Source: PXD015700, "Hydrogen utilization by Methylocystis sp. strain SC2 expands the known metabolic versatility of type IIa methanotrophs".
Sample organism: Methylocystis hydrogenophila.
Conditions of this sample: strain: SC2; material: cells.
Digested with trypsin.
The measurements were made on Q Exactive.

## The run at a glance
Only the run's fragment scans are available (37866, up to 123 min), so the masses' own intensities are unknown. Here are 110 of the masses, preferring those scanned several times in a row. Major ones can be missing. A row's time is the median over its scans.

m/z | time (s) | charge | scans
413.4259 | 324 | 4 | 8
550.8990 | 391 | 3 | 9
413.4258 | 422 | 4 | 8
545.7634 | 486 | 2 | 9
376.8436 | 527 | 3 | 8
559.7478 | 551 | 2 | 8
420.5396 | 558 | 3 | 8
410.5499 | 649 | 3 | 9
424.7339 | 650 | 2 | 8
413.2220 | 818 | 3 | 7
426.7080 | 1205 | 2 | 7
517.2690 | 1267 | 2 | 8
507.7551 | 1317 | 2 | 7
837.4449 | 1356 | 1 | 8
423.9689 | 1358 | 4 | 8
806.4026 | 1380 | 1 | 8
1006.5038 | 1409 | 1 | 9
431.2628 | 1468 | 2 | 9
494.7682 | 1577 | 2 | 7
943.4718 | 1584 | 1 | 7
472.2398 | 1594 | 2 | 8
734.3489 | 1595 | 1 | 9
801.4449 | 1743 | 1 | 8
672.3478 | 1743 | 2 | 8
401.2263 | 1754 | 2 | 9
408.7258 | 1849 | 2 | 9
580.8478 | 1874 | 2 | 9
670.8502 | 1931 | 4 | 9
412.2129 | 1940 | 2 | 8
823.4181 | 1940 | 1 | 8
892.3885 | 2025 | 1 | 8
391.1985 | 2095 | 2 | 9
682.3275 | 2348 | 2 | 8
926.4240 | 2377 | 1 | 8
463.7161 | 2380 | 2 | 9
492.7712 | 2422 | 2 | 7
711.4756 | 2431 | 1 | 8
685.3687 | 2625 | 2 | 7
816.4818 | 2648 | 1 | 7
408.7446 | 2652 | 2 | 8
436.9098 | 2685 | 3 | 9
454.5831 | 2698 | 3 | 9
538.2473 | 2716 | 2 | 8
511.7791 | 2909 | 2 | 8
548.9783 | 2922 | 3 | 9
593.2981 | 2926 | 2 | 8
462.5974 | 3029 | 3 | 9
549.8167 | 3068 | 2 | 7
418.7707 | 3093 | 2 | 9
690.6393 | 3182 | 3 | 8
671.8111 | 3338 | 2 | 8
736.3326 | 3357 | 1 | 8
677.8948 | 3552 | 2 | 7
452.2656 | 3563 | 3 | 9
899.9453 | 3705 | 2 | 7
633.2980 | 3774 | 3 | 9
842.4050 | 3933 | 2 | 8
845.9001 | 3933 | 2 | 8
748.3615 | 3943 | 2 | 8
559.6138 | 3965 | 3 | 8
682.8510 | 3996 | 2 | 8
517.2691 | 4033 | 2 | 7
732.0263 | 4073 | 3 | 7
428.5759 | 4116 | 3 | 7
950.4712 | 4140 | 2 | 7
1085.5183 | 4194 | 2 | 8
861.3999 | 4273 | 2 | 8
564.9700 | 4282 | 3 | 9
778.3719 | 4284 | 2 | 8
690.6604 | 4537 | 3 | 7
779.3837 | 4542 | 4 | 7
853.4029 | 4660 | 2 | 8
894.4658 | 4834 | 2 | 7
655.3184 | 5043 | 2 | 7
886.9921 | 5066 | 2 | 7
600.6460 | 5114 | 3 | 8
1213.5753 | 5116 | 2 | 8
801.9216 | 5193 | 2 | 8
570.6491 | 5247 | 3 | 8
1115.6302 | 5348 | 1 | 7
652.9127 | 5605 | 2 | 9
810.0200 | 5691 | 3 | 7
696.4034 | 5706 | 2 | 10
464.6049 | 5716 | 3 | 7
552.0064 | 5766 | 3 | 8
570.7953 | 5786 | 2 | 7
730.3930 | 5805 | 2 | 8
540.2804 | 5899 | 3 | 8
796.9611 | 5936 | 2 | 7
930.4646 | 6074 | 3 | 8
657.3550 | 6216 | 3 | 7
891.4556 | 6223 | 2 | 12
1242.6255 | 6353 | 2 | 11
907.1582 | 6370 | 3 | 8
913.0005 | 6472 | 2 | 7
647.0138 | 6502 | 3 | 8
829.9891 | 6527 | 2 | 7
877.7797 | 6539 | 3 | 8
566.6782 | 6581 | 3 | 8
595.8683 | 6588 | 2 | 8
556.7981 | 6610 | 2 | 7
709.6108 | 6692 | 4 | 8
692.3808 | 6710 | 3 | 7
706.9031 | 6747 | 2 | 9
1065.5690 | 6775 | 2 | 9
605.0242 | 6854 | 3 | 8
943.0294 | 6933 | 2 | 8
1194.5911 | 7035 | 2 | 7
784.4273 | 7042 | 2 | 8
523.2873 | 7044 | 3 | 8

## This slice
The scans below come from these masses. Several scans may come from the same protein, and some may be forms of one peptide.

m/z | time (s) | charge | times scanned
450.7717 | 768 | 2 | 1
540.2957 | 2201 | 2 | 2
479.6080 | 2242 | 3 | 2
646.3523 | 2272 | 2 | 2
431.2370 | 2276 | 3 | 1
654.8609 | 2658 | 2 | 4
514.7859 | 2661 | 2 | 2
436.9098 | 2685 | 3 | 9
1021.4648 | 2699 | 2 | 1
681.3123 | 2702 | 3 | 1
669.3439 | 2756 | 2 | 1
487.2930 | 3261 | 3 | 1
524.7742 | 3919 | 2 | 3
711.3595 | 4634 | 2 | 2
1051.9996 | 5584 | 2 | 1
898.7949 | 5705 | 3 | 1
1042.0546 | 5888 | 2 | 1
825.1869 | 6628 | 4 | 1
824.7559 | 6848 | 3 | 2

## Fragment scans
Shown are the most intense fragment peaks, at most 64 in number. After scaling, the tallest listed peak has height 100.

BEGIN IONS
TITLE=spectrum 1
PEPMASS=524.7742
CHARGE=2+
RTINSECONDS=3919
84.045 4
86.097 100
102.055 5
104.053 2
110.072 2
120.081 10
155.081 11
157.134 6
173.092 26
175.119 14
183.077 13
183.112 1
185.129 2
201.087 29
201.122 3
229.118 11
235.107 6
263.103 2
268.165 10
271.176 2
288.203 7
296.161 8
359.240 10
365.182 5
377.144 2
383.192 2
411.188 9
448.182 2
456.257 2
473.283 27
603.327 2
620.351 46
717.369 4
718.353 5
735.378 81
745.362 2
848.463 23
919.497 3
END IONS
Top hit: EAIDFNALR
Estimated confidence: 99%
Alternative assignments: n/a
Source protein: thioredoxin-dependent peroxiredoxin (F7D13_02850, A0ABX6EDY5, Methylocystis rosea)
Annotation: 84.045 Imm-E-H2O; 86.097 Imm-L/I; 102.055 a1; 120.081 Imm-F; 157.134 internal-AI-CO; 173.092 a2; 175.119 y1; 183.077 b2-H2O; 185.129 internal-AI; 201.087 b2; 201.122 internal-ID-CO; 229.118 internal-ID; 235.107 internal-DF-CO; 263.103 internal-DF; 271.176 y2-NH3; 288.203 y2; 296.161 b3-H2O; 359.240 y3; 377.144 internal-DFN; 411.188 b4-H2O; 448.182 internal-DFNA; 456.257 y4-NH3; 473.283 y4; 603.327 y5-NH3; 620.351 y5; 717.369 y6-H2O; 718.353 y6-NH3; 735.378 y6; 848.463 y7; 919.497 y8

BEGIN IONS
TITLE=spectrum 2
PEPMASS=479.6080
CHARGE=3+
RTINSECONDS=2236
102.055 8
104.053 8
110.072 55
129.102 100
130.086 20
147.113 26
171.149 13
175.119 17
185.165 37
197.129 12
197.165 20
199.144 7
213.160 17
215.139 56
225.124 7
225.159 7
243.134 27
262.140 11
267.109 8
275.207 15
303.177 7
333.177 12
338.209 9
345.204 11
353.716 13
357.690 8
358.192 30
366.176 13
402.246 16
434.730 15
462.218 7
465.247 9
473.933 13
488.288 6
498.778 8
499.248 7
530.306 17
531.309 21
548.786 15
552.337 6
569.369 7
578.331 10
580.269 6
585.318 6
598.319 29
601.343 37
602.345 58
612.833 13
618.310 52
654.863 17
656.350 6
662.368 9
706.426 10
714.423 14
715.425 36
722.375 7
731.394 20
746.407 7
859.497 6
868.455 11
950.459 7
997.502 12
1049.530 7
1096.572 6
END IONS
Top hit: KIVVEHLGVEADK
Estimated confidence: 99%
Alternative assignments: n/a
Source protein: Acyl carrier protein (acpP, A0A3G8M9P0, Methylocystis rosea)
Annotation: 102.055 Imm-E; 110.072 Imm-H; 129.102 y1-H2O; 130.086 y1-NH3; 147.113 y1; 225.159 b2-NH3; 262.140 y2; 333.177 y3; 345.204 b6-NH3²⁺; 353.716 b6²⁺; 357.690 y7-NH3²⁺; 366.176 internal-VEH; 434.730 y8²⁺; 462.218 y4; 465.247 internal-VVEH; 473.933 prec-NH3³⁺; 499.248 y9²⁺; 548.786 y10²⁺; 552.337 b5-NH3; 569.369 b5; 598.319 y11²⁺; 618.310 y6; 654.863 y12²⁺; 706.426 b6; 731.394 y7; 859.497 b8-NH3; 868.455 y8; 997.502 y9; 1096.572 y10

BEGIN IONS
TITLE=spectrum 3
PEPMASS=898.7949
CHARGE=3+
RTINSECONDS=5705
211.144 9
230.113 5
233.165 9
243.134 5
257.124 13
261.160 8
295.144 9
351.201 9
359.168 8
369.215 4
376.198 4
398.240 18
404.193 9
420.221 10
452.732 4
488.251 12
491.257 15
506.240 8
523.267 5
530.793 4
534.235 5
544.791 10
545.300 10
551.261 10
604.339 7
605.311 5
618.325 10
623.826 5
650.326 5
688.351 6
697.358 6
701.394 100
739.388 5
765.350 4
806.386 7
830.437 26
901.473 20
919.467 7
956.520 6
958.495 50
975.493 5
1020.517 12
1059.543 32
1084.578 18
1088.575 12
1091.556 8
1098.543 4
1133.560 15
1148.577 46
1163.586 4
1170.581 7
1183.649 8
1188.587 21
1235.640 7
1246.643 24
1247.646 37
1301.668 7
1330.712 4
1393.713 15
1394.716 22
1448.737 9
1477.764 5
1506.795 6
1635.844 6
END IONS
Top hit: GTPLLQEADHAIFLETGAEPIAGSTR
Estimated confidence: 99%
Alternative assignments: n/a
Source protein: N-acetylmuramic acid 6-phosphate etherase (EHO51_17360, A0A3G8MA03, Methylocystis rosea)
Annotation: 211.144 internal-PL; 230.113 internal-TGA; 233.165 internal-IF-CO; 243.134 internal-LE; 261.160 internal-IF; 351.201 y7²⁺; 369.215 b4; 420.221 y4; 491.257 y5; 604.339 y6; 623.826 b12²⁺; 688.351 b13-H2O²⁺; 697.358 b13²⁺; 701.394 y7; 830.437 y8; 901.473 y9; 958.495 y10; 1059.543 y11; 1133.560 b11; 1163.586 y22²⁺; 1170.581 y12-H2O; 1188.587 y12; 1246.643 b12; 1247.646 b12+i; 1301.668 y13; 1393.713 b13; 1394.716 b13+i; 1448.737 y14; 1506.795 b14; 1635.844 b15

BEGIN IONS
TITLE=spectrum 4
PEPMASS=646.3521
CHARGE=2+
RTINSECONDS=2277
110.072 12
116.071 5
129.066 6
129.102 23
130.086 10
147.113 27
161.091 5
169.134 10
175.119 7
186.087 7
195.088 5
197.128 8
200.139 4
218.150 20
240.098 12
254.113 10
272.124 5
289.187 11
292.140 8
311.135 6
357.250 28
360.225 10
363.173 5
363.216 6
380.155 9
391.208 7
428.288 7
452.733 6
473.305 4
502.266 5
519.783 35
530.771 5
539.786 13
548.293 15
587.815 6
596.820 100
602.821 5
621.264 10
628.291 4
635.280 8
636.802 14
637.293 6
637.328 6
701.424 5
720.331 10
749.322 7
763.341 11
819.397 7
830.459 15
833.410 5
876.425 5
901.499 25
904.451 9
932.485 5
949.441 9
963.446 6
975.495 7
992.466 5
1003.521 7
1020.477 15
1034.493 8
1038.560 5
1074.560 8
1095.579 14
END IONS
Top hit: VPGHAEEVLAAAK
Estimated confidence: 99%
Alternative assignments: n/a
Source protein: thioredoxin-dependent peroxiredoxin (F7D13_02850, A0ABX6EDY5, Methylocystis rosea)
Annotation: 110.072 Imm-H; 129.102 y1-H2O; 130.086 y1-NH3; 147.113 y1; 169.134 a2; 195.088 internal-GH; 197.128 b2; 200.139 y2-H2O; 218.150 y2; 289.187 y3; 292.140 internal-PGH; 360.225 y4; 363.216 a4; 391.208 b4; 473.305 y5; 502.266 b10²⁺; 519.783 y10²⁺; 548.293 y11²⁺; 587.815 y12-H2O²⁺; 596.820 y12²⁺; 621.264 internal-PGHAEE; 701.424 y7; 720.331 b7; 819.397 b8; 830.459 y8; 901.499 y9; 932.485 b9; 1003.521 b10; 1038.560 y10; 1074.560 b11; 1095.579 y11

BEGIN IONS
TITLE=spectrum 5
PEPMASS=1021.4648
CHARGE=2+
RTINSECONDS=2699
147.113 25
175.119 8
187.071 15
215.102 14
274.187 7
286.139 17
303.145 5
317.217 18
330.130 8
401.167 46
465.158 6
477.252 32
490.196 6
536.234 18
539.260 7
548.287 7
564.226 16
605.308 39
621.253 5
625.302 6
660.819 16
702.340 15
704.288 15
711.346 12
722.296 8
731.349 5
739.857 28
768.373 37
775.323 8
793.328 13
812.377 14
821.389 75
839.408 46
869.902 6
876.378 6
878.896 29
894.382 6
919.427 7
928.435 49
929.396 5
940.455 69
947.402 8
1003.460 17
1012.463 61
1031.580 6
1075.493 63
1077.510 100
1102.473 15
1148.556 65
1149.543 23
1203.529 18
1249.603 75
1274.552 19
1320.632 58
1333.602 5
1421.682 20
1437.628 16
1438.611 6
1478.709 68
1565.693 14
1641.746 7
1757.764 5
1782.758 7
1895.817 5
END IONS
Top hit: ADVDYGTATAHTAYGAC[Carbamidomethyl]GIK
Estimated confidence: 99%
Alternative assignments: n/a
Source protein: Small ribosomal subunit protein uS3 (rpsC, A0A3G8M865, Methylocystis rosea)
Annotation: 147.113 y1; 187.071 b2; 215.102 internal-DV; 286.139 b3; 317.217 y3; 330.130 internal-DVD; 401.167 b4; 477.252 y4; 536.234 a5; 539.260 y10²⁺; 548.287 y5; 564.226 b5; 605.308 y6; 621.253 b6; 625.302 y12²⁺; 660.819 y13²⁺; 702.340 y14-H2O²⁺; 704.288 b7-H2O; 711.346 y14²⁺; 722.296 b7; 731.349 y15-NH3²⁺; 739.857 y15²⁺; 768.373 y7; 775.323 b8-H2O; 793.328 b8; 812.377 y16-H2O²⁺; 821.389 y16²⁺; 839.408 y8; 869.902 y17-H2O²⁺; 876.378 b9-H2O; 878.896 y17²⁺; 894.382 b9; 919.427 y18-H2O²⁺; 928.435 y18²⁺; 940.455 y9; 947.402 b10-H2O; 1012.463 prec-H2O²⁺; 1077.510 y10; 1102.473 b11; 1148.556 y11; 1203.529 b12; 1249.603 y12; 1274.552 b13; 1320.632 y13; 1421.682 y14; 1437.628 b14; 1478.709 y15; 1565.693 b16; 1641.746 y16; 1782.758 b18; 1895.817 b19

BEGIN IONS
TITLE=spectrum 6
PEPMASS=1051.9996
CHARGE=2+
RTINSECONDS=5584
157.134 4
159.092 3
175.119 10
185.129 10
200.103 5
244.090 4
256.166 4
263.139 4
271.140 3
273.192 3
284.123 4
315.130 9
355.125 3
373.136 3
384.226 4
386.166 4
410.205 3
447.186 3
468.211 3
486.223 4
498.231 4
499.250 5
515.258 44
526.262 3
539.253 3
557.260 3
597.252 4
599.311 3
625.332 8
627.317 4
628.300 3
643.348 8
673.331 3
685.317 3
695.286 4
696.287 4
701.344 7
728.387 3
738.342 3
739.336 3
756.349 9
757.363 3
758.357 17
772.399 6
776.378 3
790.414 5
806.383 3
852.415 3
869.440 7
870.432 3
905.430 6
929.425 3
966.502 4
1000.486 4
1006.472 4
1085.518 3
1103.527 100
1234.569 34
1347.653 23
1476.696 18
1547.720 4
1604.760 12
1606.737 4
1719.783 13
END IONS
Top hit: LAAQDGAELMPTFGWPQDR
Estimated confidence: 99%
Alternative assignments: n/a
Source protein: N-acetylmuramic acid 6-phosphate etherase (EHO51_17360, A0A3G8MA03, Methylocystis rosea)
Annotation: 157.134 a2; 159.092 Imm-W; 175.119 y1; 185.129 b2; 200.103 internal-AQ; 256.166 b3; 271.140 internal-AAQ; 315.130 internal-AQD; 373.136 internal-DGAE; 384.226 b4; 386.166 internal-AAQD; 498.231 y4-NH3; 499.250 b5; 515.258 y4; 539.253 b6-NH3; 627.317 b7; 701.344 y5; 738.342 b8-H2O; 739.336 b8-NH3; 756.349 b8; 758.357 y6; 852.415 b9-NH3; 869.440 b9; 905.430 y7; 1000.486 b10; 1006.472 y8; 1085.518 y9-H2O; 1103.527 y9; 1234.569 y10; 1347.653 y11; 1476.696 y12; 1547.720 y13; 1604.760 y14; 1719.783 y15

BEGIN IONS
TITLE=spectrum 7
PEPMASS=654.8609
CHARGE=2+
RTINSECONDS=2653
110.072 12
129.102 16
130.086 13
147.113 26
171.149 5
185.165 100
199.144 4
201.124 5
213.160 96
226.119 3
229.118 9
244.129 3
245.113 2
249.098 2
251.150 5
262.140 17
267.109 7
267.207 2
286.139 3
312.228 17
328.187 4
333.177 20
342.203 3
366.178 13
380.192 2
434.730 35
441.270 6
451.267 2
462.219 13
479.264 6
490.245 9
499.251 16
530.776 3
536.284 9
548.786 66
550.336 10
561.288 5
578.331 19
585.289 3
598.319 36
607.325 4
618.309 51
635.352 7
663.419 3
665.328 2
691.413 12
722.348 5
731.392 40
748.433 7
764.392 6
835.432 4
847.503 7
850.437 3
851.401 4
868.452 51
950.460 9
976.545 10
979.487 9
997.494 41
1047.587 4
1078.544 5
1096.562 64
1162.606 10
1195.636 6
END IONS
Against scan 2, this peptide measures about 128.09 Da lighter. The peaks in common include scan 2's y7, y8, y8²⁺, y9, y9²⁺, y10, y10²⁺ and y11²⁺. Moved by the same mass: scan 2's b5 to 441.270 (b4 here), b6 to 578.331 (b5 here).
Top hit: IVVEHLGVEADK
Estimated confidence: 99%
Alternative assignments: n/a
Source protein: Acyl carrier protein (acpP, A0A3G8M9P0, Methylocystis rosea)
Annotation: 110.072 Imm-H; 129.102 y1-H2O; 130.086 y1-NH3; 147.113 y1; 171.149 internal-VV-CO; 185.165 a2; 199.144 internal-VV; 201.124 internal-VE-CO; 213.160 b2; 229.118 internal-VE; 244.129 y2-H2O; 245.113 y2-NH3; 249.098 internal-EH-H2O; 251.150 internal-HL; 262.140 y2; 267.109 internal-EH; 286.139 internal-GVE; 312.228 b3; 328.187 internal-VVE; 333.177 y3; 366.178 internal-VEH; 380.192 internal-EHL; 434.730 y8²⁺; 441.270 b4; 462.219 y4; 479.264 internal-VEHL; 490.245 y9-H2O²⁺; 499.251 y9²⁺; 548.786 y10²⁺; 550.336 a5; 561.288 y5; 578.331 b5; 598.319 y11²⁺; 618.309 y6; 663.419 a6; 691.413 b6; 731.392 y7; 748.433 b7; 847.503 b8; 850.437 y8-H2O; 868.452 y8; 976.545 b9; 979.487 y9-H2O; 997.494 y9; 1047.587 b10; 1078.544 y10-H2O; 1096.562 y10; 1162.606 b11; 1195.636 y11

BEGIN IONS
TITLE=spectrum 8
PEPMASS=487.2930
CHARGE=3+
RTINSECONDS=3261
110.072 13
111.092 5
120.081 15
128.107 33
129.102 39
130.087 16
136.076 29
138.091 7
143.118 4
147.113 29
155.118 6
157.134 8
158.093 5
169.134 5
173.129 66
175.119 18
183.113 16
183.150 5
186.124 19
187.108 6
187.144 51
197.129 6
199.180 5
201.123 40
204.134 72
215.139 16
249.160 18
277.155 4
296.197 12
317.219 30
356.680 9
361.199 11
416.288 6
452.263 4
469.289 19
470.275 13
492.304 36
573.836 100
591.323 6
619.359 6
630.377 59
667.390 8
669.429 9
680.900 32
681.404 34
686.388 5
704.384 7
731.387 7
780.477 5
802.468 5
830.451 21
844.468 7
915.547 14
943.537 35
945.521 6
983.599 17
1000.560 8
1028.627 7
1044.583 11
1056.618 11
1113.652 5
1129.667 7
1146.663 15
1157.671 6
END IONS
Top hit: VTIYSARPGVVIGK
Estimated confidence: 99%
Alternative assignments: n/a
Source protein: Small ribosomal subunit protein uS3 (rpsC, A0A3G8M865, Methylocystis rosea)
Annotation: 129.102 y1-H2O; 130.087 y1-NH3; 136.076 Imm-Y; 147.113 y1; 173.129 a2; 183.113 b2-H2O; 186.124 y2-H2O; 187.108 y2-NH3; 187.144 internal-TI-CO; 197.129 internal-TI-H2O; 201.123 b2; 204.134 y2; 215.139 internal-TI; 249.160 internal-IY-CO; 277.155 internal-IY; 296.197 b3-H2O; 317.219 y3; 416.288 y4; 492.304 y10²⁺; 573.836 y11²⁺; 630.377 y12²⁺; 669.429 y7; 680.900 y13²⁺; 681.404 y13²⁺+i; 945.521 b9; 983.599 y10; 1044.583 b10; 1146.663 y11

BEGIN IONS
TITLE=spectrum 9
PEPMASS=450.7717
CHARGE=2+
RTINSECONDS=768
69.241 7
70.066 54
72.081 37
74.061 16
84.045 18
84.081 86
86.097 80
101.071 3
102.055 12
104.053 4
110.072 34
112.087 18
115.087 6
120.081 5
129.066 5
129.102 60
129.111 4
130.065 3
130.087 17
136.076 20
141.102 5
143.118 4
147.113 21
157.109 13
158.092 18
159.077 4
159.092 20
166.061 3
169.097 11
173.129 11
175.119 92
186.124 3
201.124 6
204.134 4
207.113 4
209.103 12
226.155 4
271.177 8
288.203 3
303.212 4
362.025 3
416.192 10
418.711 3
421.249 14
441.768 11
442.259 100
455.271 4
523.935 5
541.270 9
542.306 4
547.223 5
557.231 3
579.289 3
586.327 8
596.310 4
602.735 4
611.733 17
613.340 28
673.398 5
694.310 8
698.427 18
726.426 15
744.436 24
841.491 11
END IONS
Top hit: RAVQSAIR
Estimated confidence: 99%
Alternative assignments: n/a
Source protein: Small ribosomal subunit protein uS3 (rpsC, A0A3G8M865, Methylocystis rosea)
Annotation: 72.081 Imm-V; 84.045 Imm-Q-NH3; 86.097 Imm-L/I; 101.071 Imm-Q; 112.087 Imm-R-NH3; 129.111 a1; 157.109 y1-H2O; 158.092 y1-NH3; 159.077 internal-SA; 175.119 y1; 271.177 y2-NH3; 288.203 y2; 441.768 prec-H2O²⁺; 442.259 prec-NH3²⁺; 455.271 b4; 542.306 b5; 596.310 b6-NH3; 613.340 b6; 673.398 y6; 698.427 a7; 726.426 b7; 744.436 y7

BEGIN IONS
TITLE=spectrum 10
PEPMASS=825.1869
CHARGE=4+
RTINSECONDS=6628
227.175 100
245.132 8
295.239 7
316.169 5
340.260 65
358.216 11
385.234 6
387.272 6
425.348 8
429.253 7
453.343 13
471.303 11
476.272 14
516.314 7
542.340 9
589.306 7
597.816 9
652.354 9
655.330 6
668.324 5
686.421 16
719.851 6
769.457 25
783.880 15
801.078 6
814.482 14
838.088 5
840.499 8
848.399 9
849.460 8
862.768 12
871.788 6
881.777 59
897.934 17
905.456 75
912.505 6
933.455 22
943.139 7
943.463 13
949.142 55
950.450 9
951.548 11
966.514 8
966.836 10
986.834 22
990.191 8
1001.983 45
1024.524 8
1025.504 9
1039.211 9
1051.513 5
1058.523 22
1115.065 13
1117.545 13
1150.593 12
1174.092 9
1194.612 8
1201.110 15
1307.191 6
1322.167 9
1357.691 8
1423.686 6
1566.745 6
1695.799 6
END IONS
Top hit: none found

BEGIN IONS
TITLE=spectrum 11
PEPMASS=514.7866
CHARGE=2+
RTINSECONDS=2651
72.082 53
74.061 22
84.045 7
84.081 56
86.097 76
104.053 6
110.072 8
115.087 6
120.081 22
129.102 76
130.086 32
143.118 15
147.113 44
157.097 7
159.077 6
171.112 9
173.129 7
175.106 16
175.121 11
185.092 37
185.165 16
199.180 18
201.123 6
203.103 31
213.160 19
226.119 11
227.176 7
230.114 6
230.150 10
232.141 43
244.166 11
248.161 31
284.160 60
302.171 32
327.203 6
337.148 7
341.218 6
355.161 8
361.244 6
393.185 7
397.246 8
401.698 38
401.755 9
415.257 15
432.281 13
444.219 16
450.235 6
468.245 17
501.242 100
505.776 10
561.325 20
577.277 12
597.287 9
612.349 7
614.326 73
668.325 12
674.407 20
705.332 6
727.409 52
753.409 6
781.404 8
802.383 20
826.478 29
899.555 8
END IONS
Top hit: TTVLIGPDGR
Estimated confidence: 90%
Alternative assignments: n/a
Source protein: a variant or close relative of thioredoxin-dependent peroxiredoxin (F7D13_02850, A0ABX6EDY5, Methylocystis rosea)
Annotation: 72.082 Imm-V; 74.061 a1; 86.097 Imm-L/I; 143.118 internal-IG-CO; 171.112 internal-IG; 173.129 internal-TV-CO; 175.106 a2; 175.121 y1; 185.092 b2-H2O; 185.165 internal-VL-CO; 199.180 internal-LI-CO; 201.123 internal-TV; 203.103 b2; 213.160 internal-VL; 227.176 internal-LI; 232.141 y2; 284.160 b3-H2O; 302.171 b3; 397.246 b4-H2O; 415.257 b4; 444.219 y4; 501.242 y5; 614.326 y6; 727.409 y7; 826.478 y8

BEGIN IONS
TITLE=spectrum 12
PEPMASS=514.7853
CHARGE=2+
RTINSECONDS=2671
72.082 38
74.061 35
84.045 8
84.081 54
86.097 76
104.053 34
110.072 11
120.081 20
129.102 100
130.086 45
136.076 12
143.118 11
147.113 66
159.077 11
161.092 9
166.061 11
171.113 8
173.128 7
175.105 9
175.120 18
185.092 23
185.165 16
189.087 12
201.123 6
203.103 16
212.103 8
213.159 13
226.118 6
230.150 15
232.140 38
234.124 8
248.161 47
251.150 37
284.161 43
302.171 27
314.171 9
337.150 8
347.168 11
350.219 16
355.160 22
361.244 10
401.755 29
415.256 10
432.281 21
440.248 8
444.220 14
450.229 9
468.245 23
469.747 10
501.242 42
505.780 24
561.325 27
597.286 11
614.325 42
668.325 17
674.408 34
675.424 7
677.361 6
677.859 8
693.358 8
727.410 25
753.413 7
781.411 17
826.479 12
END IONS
The same precursor as scan 11 and at about the same time. Shared peaks include scan 11's b4, y1, y2, y4, y5, y6, y7 and y8.
Top hit: TTVLIGPDGR
Estimated confidence: 90%
Alternative assignments: n/a
Source protein: a variant or close relative of thioredoxin-dependent peroxiredoxin (F7D13_02850, A0ABX6EDY5, Methylocystis rosea)
Annotation: 72.082 Imm-V; 74.061 a1; 86.097 Imm-L/I; 175.105 a2; 175.120 y1; 185.092 b2-H2O; 203.103 b2; 232.140 y2; 284.161 b3-H2O; 302.171 b3; 347.168 y3; 415.256 b4; 444.220 y4; 501.242 y5; 505.780 prec-H2O²⁺; 614.325 y6; 727.410 y7; 826.479 y8

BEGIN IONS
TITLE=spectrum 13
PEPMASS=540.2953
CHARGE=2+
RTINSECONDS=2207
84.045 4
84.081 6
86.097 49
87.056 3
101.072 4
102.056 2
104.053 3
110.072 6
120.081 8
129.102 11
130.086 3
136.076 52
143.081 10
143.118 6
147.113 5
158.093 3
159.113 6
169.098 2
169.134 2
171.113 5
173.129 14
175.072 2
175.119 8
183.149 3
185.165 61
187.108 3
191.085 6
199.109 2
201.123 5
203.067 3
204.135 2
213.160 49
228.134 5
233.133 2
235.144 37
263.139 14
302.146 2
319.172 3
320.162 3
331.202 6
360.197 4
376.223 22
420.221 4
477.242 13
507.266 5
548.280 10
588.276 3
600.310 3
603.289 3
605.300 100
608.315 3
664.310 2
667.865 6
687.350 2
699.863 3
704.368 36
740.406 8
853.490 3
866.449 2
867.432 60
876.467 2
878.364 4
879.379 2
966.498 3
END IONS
Top hit: LVYVGAGTSGR
Estimated confidence: 99%
Alternative assignments: n/a
Source protein: N-acetylmuramic acid 6-phosphate etherase (EHO51_17360, A0A3G8MA03, Methylocystis rosea)
Annotation: 86.097 Imm-L/I; 136.076 Imm-Y; 158.093 y1-NH3; 175.119 y1; 185.165 a2; 213.160 b2; 228.134 internal-VGA; 235.144 internal-VY-CO; 263.139 internal-VY; 302.146 y3-NH3; 319.172 y3; 320.162 internal-YVG; 376.223 b3; 420.221 y4; 477.242 y5; 548.280 y6; 588.276 y7-NH3; 605.300 y7; 704.368 y8; 867.432 y9; 966.498 y10

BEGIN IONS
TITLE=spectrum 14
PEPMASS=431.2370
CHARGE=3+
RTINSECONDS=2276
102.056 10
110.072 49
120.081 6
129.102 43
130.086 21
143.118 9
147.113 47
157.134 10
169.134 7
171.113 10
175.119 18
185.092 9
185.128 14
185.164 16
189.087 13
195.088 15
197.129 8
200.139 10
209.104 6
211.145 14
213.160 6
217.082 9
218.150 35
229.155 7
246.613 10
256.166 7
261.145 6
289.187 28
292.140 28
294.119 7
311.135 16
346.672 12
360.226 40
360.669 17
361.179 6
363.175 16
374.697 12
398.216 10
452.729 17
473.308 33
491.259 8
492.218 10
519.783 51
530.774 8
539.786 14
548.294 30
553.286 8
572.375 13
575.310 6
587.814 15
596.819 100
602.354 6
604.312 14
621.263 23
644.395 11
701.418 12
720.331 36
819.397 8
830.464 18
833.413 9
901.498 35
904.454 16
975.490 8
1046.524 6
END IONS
The same neutral mass as scan 4, at another charge and at about the same time. Recurring here: that scan's y4, y5, y7, y8, y9, y10²⁺, y11²⁺ and y12²⁺.
Top hit: VPGHAEEVLAAAK
Estimated confidence: 99%
Alternative assignments: n/a
Source protein: thioredoxin-dependent peroxiredoxin (F7D13_02850, A0ABX6EDY5, Methylocystis rosea)
Annotation: 102.056 Imm-E; 110.072 Imm-H; 129.102 y1-H2O; 130.086 y1-NH3; 147.113 y1; 157.134 internal-LA-CO; 169.134 a2; 185.128 internal-LA; 185.164 internal-VL-CO; 195.088 internal-GH; 197.129 b2; 200.139 y2-H2O; 209.104 internal-HA; 213.160 internal-VL; 218.150 y2; 256.166 internal-LAA; 289.187 y3; 292.140 internal-PGH; 360.226 y4; 360.669 b7²⁺; 363.175 internal-PGHA; 398.216 y12³⁺; 473.308 y5; 492.218 internal-PGHAE; 519.783 y10²⁺; 539.786 y11-NH3²⁺; 548.294 y11²⁺; 572.375 y6; 587.814 y12-H2O²⁺; 596.819 y12²⁺; 621.263 internal-PGHAEE; 701.418 y7; 720.331 b7; 819.397 b8; 830.464 y8; 901.498 y9

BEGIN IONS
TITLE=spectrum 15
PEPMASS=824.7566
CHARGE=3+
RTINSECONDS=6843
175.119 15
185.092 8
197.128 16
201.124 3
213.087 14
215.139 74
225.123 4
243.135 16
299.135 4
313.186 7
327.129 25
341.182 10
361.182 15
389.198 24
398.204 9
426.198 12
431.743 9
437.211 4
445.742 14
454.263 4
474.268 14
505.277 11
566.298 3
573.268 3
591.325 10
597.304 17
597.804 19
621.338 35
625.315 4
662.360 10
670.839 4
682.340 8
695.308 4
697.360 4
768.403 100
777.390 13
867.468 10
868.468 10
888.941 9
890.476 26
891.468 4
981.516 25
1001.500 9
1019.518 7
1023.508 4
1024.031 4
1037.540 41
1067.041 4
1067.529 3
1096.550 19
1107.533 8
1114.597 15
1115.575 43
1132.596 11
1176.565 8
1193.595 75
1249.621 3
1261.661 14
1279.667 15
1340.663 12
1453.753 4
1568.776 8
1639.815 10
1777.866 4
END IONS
Top hit: unidentified

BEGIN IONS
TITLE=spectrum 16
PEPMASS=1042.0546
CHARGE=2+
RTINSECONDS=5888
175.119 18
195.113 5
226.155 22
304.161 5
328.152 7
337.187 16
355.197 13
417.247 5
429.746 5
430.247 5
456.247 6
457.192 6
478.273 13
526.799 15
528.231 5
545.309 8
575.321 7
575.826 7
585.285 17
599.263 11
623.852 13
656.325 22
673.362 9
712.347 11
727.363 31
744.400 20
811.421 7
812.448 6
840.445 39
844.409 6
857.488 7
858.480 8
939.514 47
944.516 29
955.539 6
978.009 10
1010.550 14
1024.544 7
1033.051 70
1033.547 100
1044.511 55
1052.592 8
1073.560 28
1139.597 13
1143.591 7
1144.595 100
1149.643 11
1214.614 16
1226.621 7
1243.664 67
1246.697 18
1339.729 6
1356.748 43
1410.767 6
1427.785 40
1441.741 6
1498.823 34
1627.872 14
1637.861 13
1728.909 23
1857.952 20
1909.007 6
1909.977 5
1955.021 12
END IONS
Top hit: KPETEAALVAESIAQQLER
Estimated confidence: 99%
Alternative assignments: n/a
Source protein: Small ribosomal subunit protein uS3 (rpsC, A0A3G8M865, Methylocystis rosea)
Annotation: 175.119 y1; 226.155 b2; 304.161 y2; 328.152 internal-PET; 337.187 b3-H2O; 355.197 b3; 417.247 y3; 456.247 b4; 457.192 internal-PETE; 528.231 internal-PETEA; 545.309 y4; 585.285 b5; 599.263 internal-PETEAA; 656.325 b6; 673.362 y5; 727.363 b7; 744.400 y6; 812.448 a8; 840.445 b8; 857.488 y7; 939.514 b9; 944.516 y8; 978.009 y18²⁺; 1010.550 b10; 1033.051 prec-H2O²⁺; 1033.547 prec-NH3²⁺; 1073.560 y9; 1139.597 b11; 1144.595 y10; 1226.621 b12; 1243.664 y11; 1356.748 y12; 1427.785 y13; 1498.823 y14; 1627.872 y15; 1728.909 y16; 1857.952 y17; 1909.007 b18; 1955.021 y18

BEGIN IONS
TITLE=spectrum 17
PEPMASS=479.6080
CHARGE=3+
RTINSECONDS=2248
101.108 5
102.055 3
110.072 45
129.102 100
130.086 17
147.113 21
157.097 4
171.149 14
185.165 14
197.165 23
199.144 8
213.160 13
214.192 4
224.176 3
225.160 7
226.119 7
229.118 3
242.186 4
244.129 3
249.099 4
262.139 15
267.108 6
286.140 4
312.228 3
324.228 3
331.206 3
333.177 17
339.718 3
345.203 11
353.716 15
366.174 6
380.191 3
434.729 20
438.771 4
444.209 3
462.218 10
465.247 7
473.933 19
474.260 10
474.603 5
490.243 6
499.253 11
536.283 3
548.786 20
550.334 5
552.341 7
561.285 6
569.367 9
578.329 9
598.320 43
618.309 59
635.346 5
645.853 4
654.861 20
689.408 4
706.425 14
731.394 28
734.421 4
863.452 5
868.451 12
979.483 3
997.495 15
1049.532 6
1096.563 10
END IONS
The same precursor as scan 2 and at about the same time. The peaks in common include scan 2's y8, y8²⁺, y9, y9²⁺, y10, y10²⁺, y11²⁺ and y12²⁺.
Top hit: KIVVEHLGVEADK
Estimated confidence: 99%
Alternative assignments: n/a
Source protein: Acyl carrier protein (acpP, A0A3G8M9P0, Methylocystis rosea)
Annotation: 101.108 a1; 102.055 Imm-E; 110.072 Imm-H; 129.102 y1-H2O; 130.086 y1-NH3; 147.113 y1; 157.097 internal-GV; 171.149 internal-VV-CO; 185.165 internal-IV-CO; 199.144 internal-VV; 213.160 internal-IV; 214.192 a2; 224.176 b2-H2O; 225.160 b2-NH3; 229.118 internal-VE; 242.186 b2; 244.129 y2-H2O; 249.099 internal-EH-H2O; 262.139 y2; 267.108 internal-EH; 286.140 internal-GVE; 312.228 internal-IVV; 324.228 b3-NH3; 333.177 y3; 345.203 b6-NH3²⁺; 353.716 b6²⁺; 380.191 internal-EHL; 434.729 y8²⁺; 438.771 b8²⁺; 444.209 y4-H2O; 462.218 y4; 465.247 internal-VVEH; 473.933 prec-NH3³⁺; 490.243 y9-H2O²⁺; 499.253 y9²⁺; 548.786 y10²⁺; 552.341 b5-NH3; 561.285 y5; 569.367 b5; 598.320 y11²⁺; 618.309 y6; 645.853 b12²⁺; 654.861 y12²⁺; 706.425 b6; 731.394 y7; 868.451 y8; 979.483 y9-H2O; 997.495 y9; 1096.563 y10

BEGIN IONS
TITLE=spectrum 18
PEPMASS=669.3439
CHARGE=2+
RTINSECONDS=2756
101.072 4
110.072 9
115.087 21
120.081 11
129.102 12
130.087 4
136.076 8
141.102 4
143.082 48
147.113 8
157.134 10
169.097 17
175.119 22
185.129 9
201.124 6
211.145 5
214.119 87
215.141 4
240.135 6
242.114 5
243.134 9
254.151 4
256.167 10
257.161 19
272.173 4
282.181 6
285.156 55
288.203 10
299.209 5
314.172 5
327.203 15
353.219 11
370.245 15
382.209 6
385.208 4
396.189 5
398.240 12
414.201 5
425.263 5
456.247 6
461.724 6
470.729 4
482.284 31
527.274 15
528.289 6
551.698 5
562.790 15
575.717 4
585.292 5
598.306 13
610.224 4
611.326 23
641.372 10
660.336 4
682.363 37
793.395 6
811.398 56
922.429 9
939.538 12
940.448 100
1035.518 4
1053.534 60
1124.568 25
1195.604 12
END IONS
Top hit: unassigned

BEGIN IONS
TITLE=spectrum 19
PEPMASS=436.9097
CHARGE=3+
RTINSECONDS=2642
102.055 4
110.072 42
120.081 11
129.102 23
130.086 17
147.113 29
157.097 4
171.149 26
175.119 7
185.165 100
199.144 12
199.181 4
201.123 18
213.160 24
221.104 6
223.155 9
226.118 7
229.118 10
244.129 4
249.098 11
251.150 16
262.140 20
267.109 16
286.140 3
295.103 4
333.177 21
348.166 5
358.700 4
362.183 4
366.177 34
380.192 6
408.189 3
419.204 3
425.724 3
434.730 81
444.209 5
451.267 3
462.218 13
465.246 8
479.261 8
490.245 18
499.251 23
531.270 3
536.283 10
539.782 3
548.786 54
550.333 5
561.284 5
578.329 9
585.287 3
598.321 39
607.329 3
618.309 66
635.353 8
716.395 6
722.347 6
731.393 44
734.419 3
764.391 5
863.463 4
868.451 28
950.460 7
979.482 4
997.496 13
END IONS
Same neutral mass as scan 7, at another charge and at about the same time. The peaks in common include scan 7's y6, y7, y8, y8²⁺, y9, y9²⁺, y10²⁺ and y11²⁺.
Top hit: IVVEHLGVEADK
Estimated confidence: 99%
Alternative assignments: n/a
Source protein: Acyl carrier protein (acpP, A0A3G8M9P0, Methylocystis rosea)
Annotation: 102.055 Imm-E; 110.072 Imm-H; 129.102 y1-H2O; 130.086 y1-NH3; 147.113 y1; 157.097 internal-GV; 171.149 internal-VV-CO; 185.165 a2; 199.144 internal-VV; 201.123 internal-VE-CO; 213.160 b2; 223.155 internal-HL-CO; 229.118 internal-VE; 244.129 y2-H2O; 249.098 internal-EH-H2O; 251.150 internal-HL; 262.140 y2; 267.109 internal-EH; 286.140 internal-GVE; 333.177 y3; 348.166 internal-VEH-H2O; 362.183 internal-EHL-H2O; 366.177 internal-VEH; 380.192 internal-EHL; 425.724 y8-H2O²⁺; 434.730 y8²⁺; 444.209 y4-H2O; 462.218 y4; 465.246 internal-VVEH; 479.261 internal-VEHL; 490.245 y9-H2O²⁺; 499.251 y9²⁺; 539.782 y10-H2O²⁺; 548.786 y10²⁺; 550.333 a5; 561.284 y5; 578.329 b5; 598.321 y11²⁺; 618.309 y6; 731.393 y7; 868.451 y8; 979.482 y9-H2O; 997.496 y9

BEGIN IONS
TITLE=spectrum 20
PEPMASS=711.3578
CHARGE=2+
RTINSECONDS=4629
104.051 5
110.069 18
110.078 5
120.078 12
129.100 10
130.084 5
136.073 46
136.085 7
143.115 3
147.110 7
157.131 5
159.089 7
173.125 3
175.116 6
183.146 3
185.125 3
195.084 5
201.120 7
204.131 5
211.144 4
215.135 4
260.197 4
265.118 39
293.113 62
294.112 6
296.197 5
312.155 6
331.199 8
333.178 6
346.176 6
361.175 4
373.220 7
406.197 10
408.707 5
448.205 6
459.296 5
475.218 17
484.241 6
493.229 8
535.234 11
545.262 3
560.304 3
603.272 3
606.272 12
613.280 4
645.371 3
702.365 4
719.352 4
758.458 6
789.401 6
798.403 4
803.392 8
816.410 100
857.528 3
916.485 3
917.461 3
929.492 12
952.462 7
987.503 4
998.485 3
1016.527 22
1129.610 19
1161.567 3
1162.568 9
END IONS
Top hit: YELSLPLASDEGK
Estimated confidence: 99%
Alternative assignments: n/a
Source protein: thioredoxin-dependent peroxiredoxin (F7D13_02850, A0ABX6EDY5, Methylocystis rosea)
Annotation: 136.073 Imm-Y; 147.110 y1; 204.131 y2; 211.144 internal-LP; 265.118 a2; 293.113 b2; 333.178 y3; 406.197 b3; 408.707 y8²⁺; 448.205 y4; 475.218 b4-H2O; 484.241 internal-PLASD; 493.229 b4; 535.234 y5; 606.272 y6; 613.280 internal-PLASDE; 719.352 y7; 798.403 y8-H2O; 816.410 y8; 929.492 y9; 1016.527 y10; 1129.610 y11

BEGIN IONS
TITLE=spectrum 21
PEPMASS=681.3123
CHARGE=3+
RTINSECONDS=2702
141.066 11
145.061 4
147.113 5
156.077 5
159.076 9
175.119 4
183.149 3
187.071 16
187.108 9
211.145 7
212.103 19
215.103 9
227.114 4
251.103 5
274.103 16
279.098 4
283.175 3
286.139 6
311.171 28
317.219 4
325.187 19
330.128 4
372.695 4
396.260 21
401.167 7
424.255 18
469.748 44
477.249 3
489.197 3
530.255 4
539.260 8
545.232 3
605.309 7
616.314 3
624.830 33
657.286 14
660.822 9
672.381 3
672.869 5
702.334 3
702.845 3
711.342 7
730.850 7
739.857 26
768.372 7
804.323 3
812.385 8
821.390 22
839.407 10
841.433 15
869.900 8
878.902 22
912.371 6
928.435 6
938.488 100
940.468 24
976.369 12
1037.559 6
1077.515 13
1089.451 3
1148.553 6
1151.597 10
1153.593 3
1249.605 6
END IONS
The same neutral mass as scan 5, in a different charge state and at about the same time. Recurring here: that scan's y11, y12, y13²⁺, y14²⁺, y15²⁺, y16²⁺, y17²⁺ and y18²⁺.
Top hit: ADVDYGTATAHTAYGAC[Carbamidomethyl]GIK
Estimated confidence: 99%
Alternative assignments: n/a
Source protein: Small ribosomal subunit protein uS3 (rpsC, A0A3G8M865, Methylocystis rosea)
Annotation: 147.113 y1; 159.076 a2; 187.071 b2; 286.139 b3; 317.219 y3; 330.128 internal-DVD; 401.167 b4; 477.249 y4; 530.255 y10-H2O²⁺; 539.260 y10²⁺; 605.309 y6; 660.822 y13²⁺; 702.334 y14-H2O²⁺; 711.342 y14²⁺; 730.850 y15-H2O²⁺; 739.857 y15²⁺; 768.372 y7; 812.385 y16-H2O²⁺; 821.390 y16²⁺; 839.407 y8; 869.900 y17-H2O²⁺; 878.902 y17²⁺; 928.435 y18²⁺; 1077.515 y10; 1148.553 y11; 1249.605 y12
Likely also present: IPNVPPHTVTMR/2 at m/z 681.37, with 175.119 y1; 211.145 b2; 325.187 b3; 424.255 b4; 841.433 y7; 938.488 y8; 1037.559 y9; 1151.597 y10

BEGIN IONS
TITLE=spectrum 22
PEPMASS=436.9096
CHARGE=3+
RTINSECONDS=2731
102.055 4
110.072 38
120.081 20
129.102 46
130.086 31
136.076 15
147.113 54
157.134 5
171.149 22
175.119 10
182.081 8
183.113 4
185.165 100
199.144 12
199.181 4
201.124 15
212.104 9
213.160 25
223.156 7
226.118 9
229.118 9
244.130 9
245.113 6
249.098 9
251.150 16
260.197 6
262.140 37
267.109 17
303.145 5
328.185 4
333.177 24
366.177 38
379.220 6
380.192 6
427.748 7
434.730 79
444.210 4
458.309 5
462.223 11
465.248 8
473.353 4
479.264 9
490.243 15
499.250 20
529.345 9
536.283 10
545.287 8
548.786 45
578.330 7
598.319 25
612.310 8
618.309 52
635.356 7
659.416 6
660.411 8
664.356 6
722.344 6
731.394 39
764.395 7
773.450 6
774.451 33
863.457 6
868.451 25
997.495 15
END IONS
The same neutral mass as scan 7, at another charge. Shared peaks include scan 7's y6, y7, y8, y8²⁺, y9, y9²⁺, y10²⁺ and y11²⁺.
Top hit: IVVEHLGVEADK
Estimated confidence: 99%
Alternative assignments: n/a
Source protein: Acyl carrier protein (acpP, A0A3G8M9P0, Methylocystis rosea)
Annotation: 102.055 Imm-E; 110.072 Imm-H; 129.102 y1-H2O; 130.086 y1-NH3; 147.113 y1; 171.149 internal-VV-CO; 185.165 a2; 199.144 internal-VV; 201.124 internal-VE-CO; 213.160 b2; 223.156 internal-HL-CO; 229.118 internal-VE; 244.130 y2-H2O; 245.113 y2-NH3; 249.098 internal-EH-H2O; 251.150 internal-HL; 262.140 y2; 267.109 internal-EH; 328.185 internal-VVE; 333.177 y3; 366.177 internal-VEH; 380.192 internal-EHL; 434.730 y8²⁺; 444.210 y4-H2O; 462.223 y4; 465.248 internal-VVEH; 479.264 internal-VEHL; 490.243 y9-H2O²⁺; 499.250 y9²⁺; 548.786 y10²⁺; 578.330 b5; 598.319 y11²⁺; 618.309 y6; 731.394 y7; 868.451 y8; 997.495 y9

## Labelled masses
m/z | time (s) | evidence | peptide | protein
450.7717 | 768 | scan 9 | RAVQSAIR | rpsC
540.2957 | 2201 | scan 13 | LVYVGAGTSGR | N-acetylmuramic acid 6-phosphate etherase (A0A3G8MA03)
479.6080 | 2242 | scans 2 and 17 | KIVVEHLGVEADK | acpP
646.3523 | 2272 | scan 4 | VPGHAEEVLAAAK | thioredoxin-dependent peroxiredoxin (A0ABX6EDY5)
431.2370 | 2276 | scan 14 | VPGHAEEVLAAAK | thioredoxin-dependent peroxiredoxin (A0ABX6EDY5)
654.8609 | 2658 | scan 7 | IVVEHLGVEADK | acpP
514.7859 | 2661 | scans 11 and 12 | TTVLIGPDGR | a variant or close relative of thioredoxin-dependent peroxiredoxin (A0ABX6EDY5)
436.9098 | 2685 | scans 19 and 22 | IVVEHLGVEADK | acpP
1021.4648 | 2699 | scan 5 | ADVDYGTATAHTAYGAC[Carbamidomethyl]GIK | rpsC
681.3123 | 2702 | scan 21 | ADVDYGTATAHTAYGAC[Carbamidomethyl]GIK | rpsC
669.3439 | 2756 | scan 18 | not assigned | -
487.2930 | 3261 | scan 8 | VTIYSARPGVVIGK | rpsC
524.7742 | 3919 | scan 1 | EAIDFNALR | thioredoxin-dependent peroxiredoxin (A0ABX6EDY5)
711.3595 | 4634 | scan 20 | YELSLPLASDEGK | thioredoxin-dependent peroxiredoxin (A0ABX6EDY5)
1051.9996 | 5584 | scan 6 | LAAQDGAELMPTFGWPQDR | N-acetylmuramic acid 6-phosphate etherase (A0A3G8MA03)
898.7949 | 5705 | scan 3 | GTPLLQEADHAIFLETGAEPIAGSTR | N-acetylmuramic acid 6-phosphate etherase (A0A3G8MA03)
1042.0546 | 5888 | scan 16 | KPETEAALVAESIAQQLER | rpsC
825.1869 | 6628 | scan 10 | not assigned | -
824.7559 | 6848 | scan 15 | not assigned | -

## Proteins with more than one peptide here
- Scans 1, 4, 11, 12, 14 and 20: 4 peptides of thioredoxin-dependent peroxiredoxin (F7D13_02850, A0ABX6EDY5, Methylocystis rosea) or of its close relatives.
- Scans 2, 7, 17, 19 and 22: 2 peptides of Acyl carrier protein (acpP, A0A3G8M9P0, Methylocystis rosea). These scans cover residues 10-22 of its 79 residues.
- Scans 3, 6 and 13: 3 peptides of N-acetylmuramic acid 6-phosphate etherase (EHO51_17360, A0A3G8MA03, Methylocystis rosea). These scans cover residues 63-92 and 167-192 of its 318 residues.
- Scans 5, 8, 9, 16 and 21: 4 peptides of Small ribosomal subunit protein uS3 (rpsC, A0A3G8M865, Methylocystis rosea). These scans cover residues 66-79, 108-126, 136-143 and 180-199 of its 249 residues.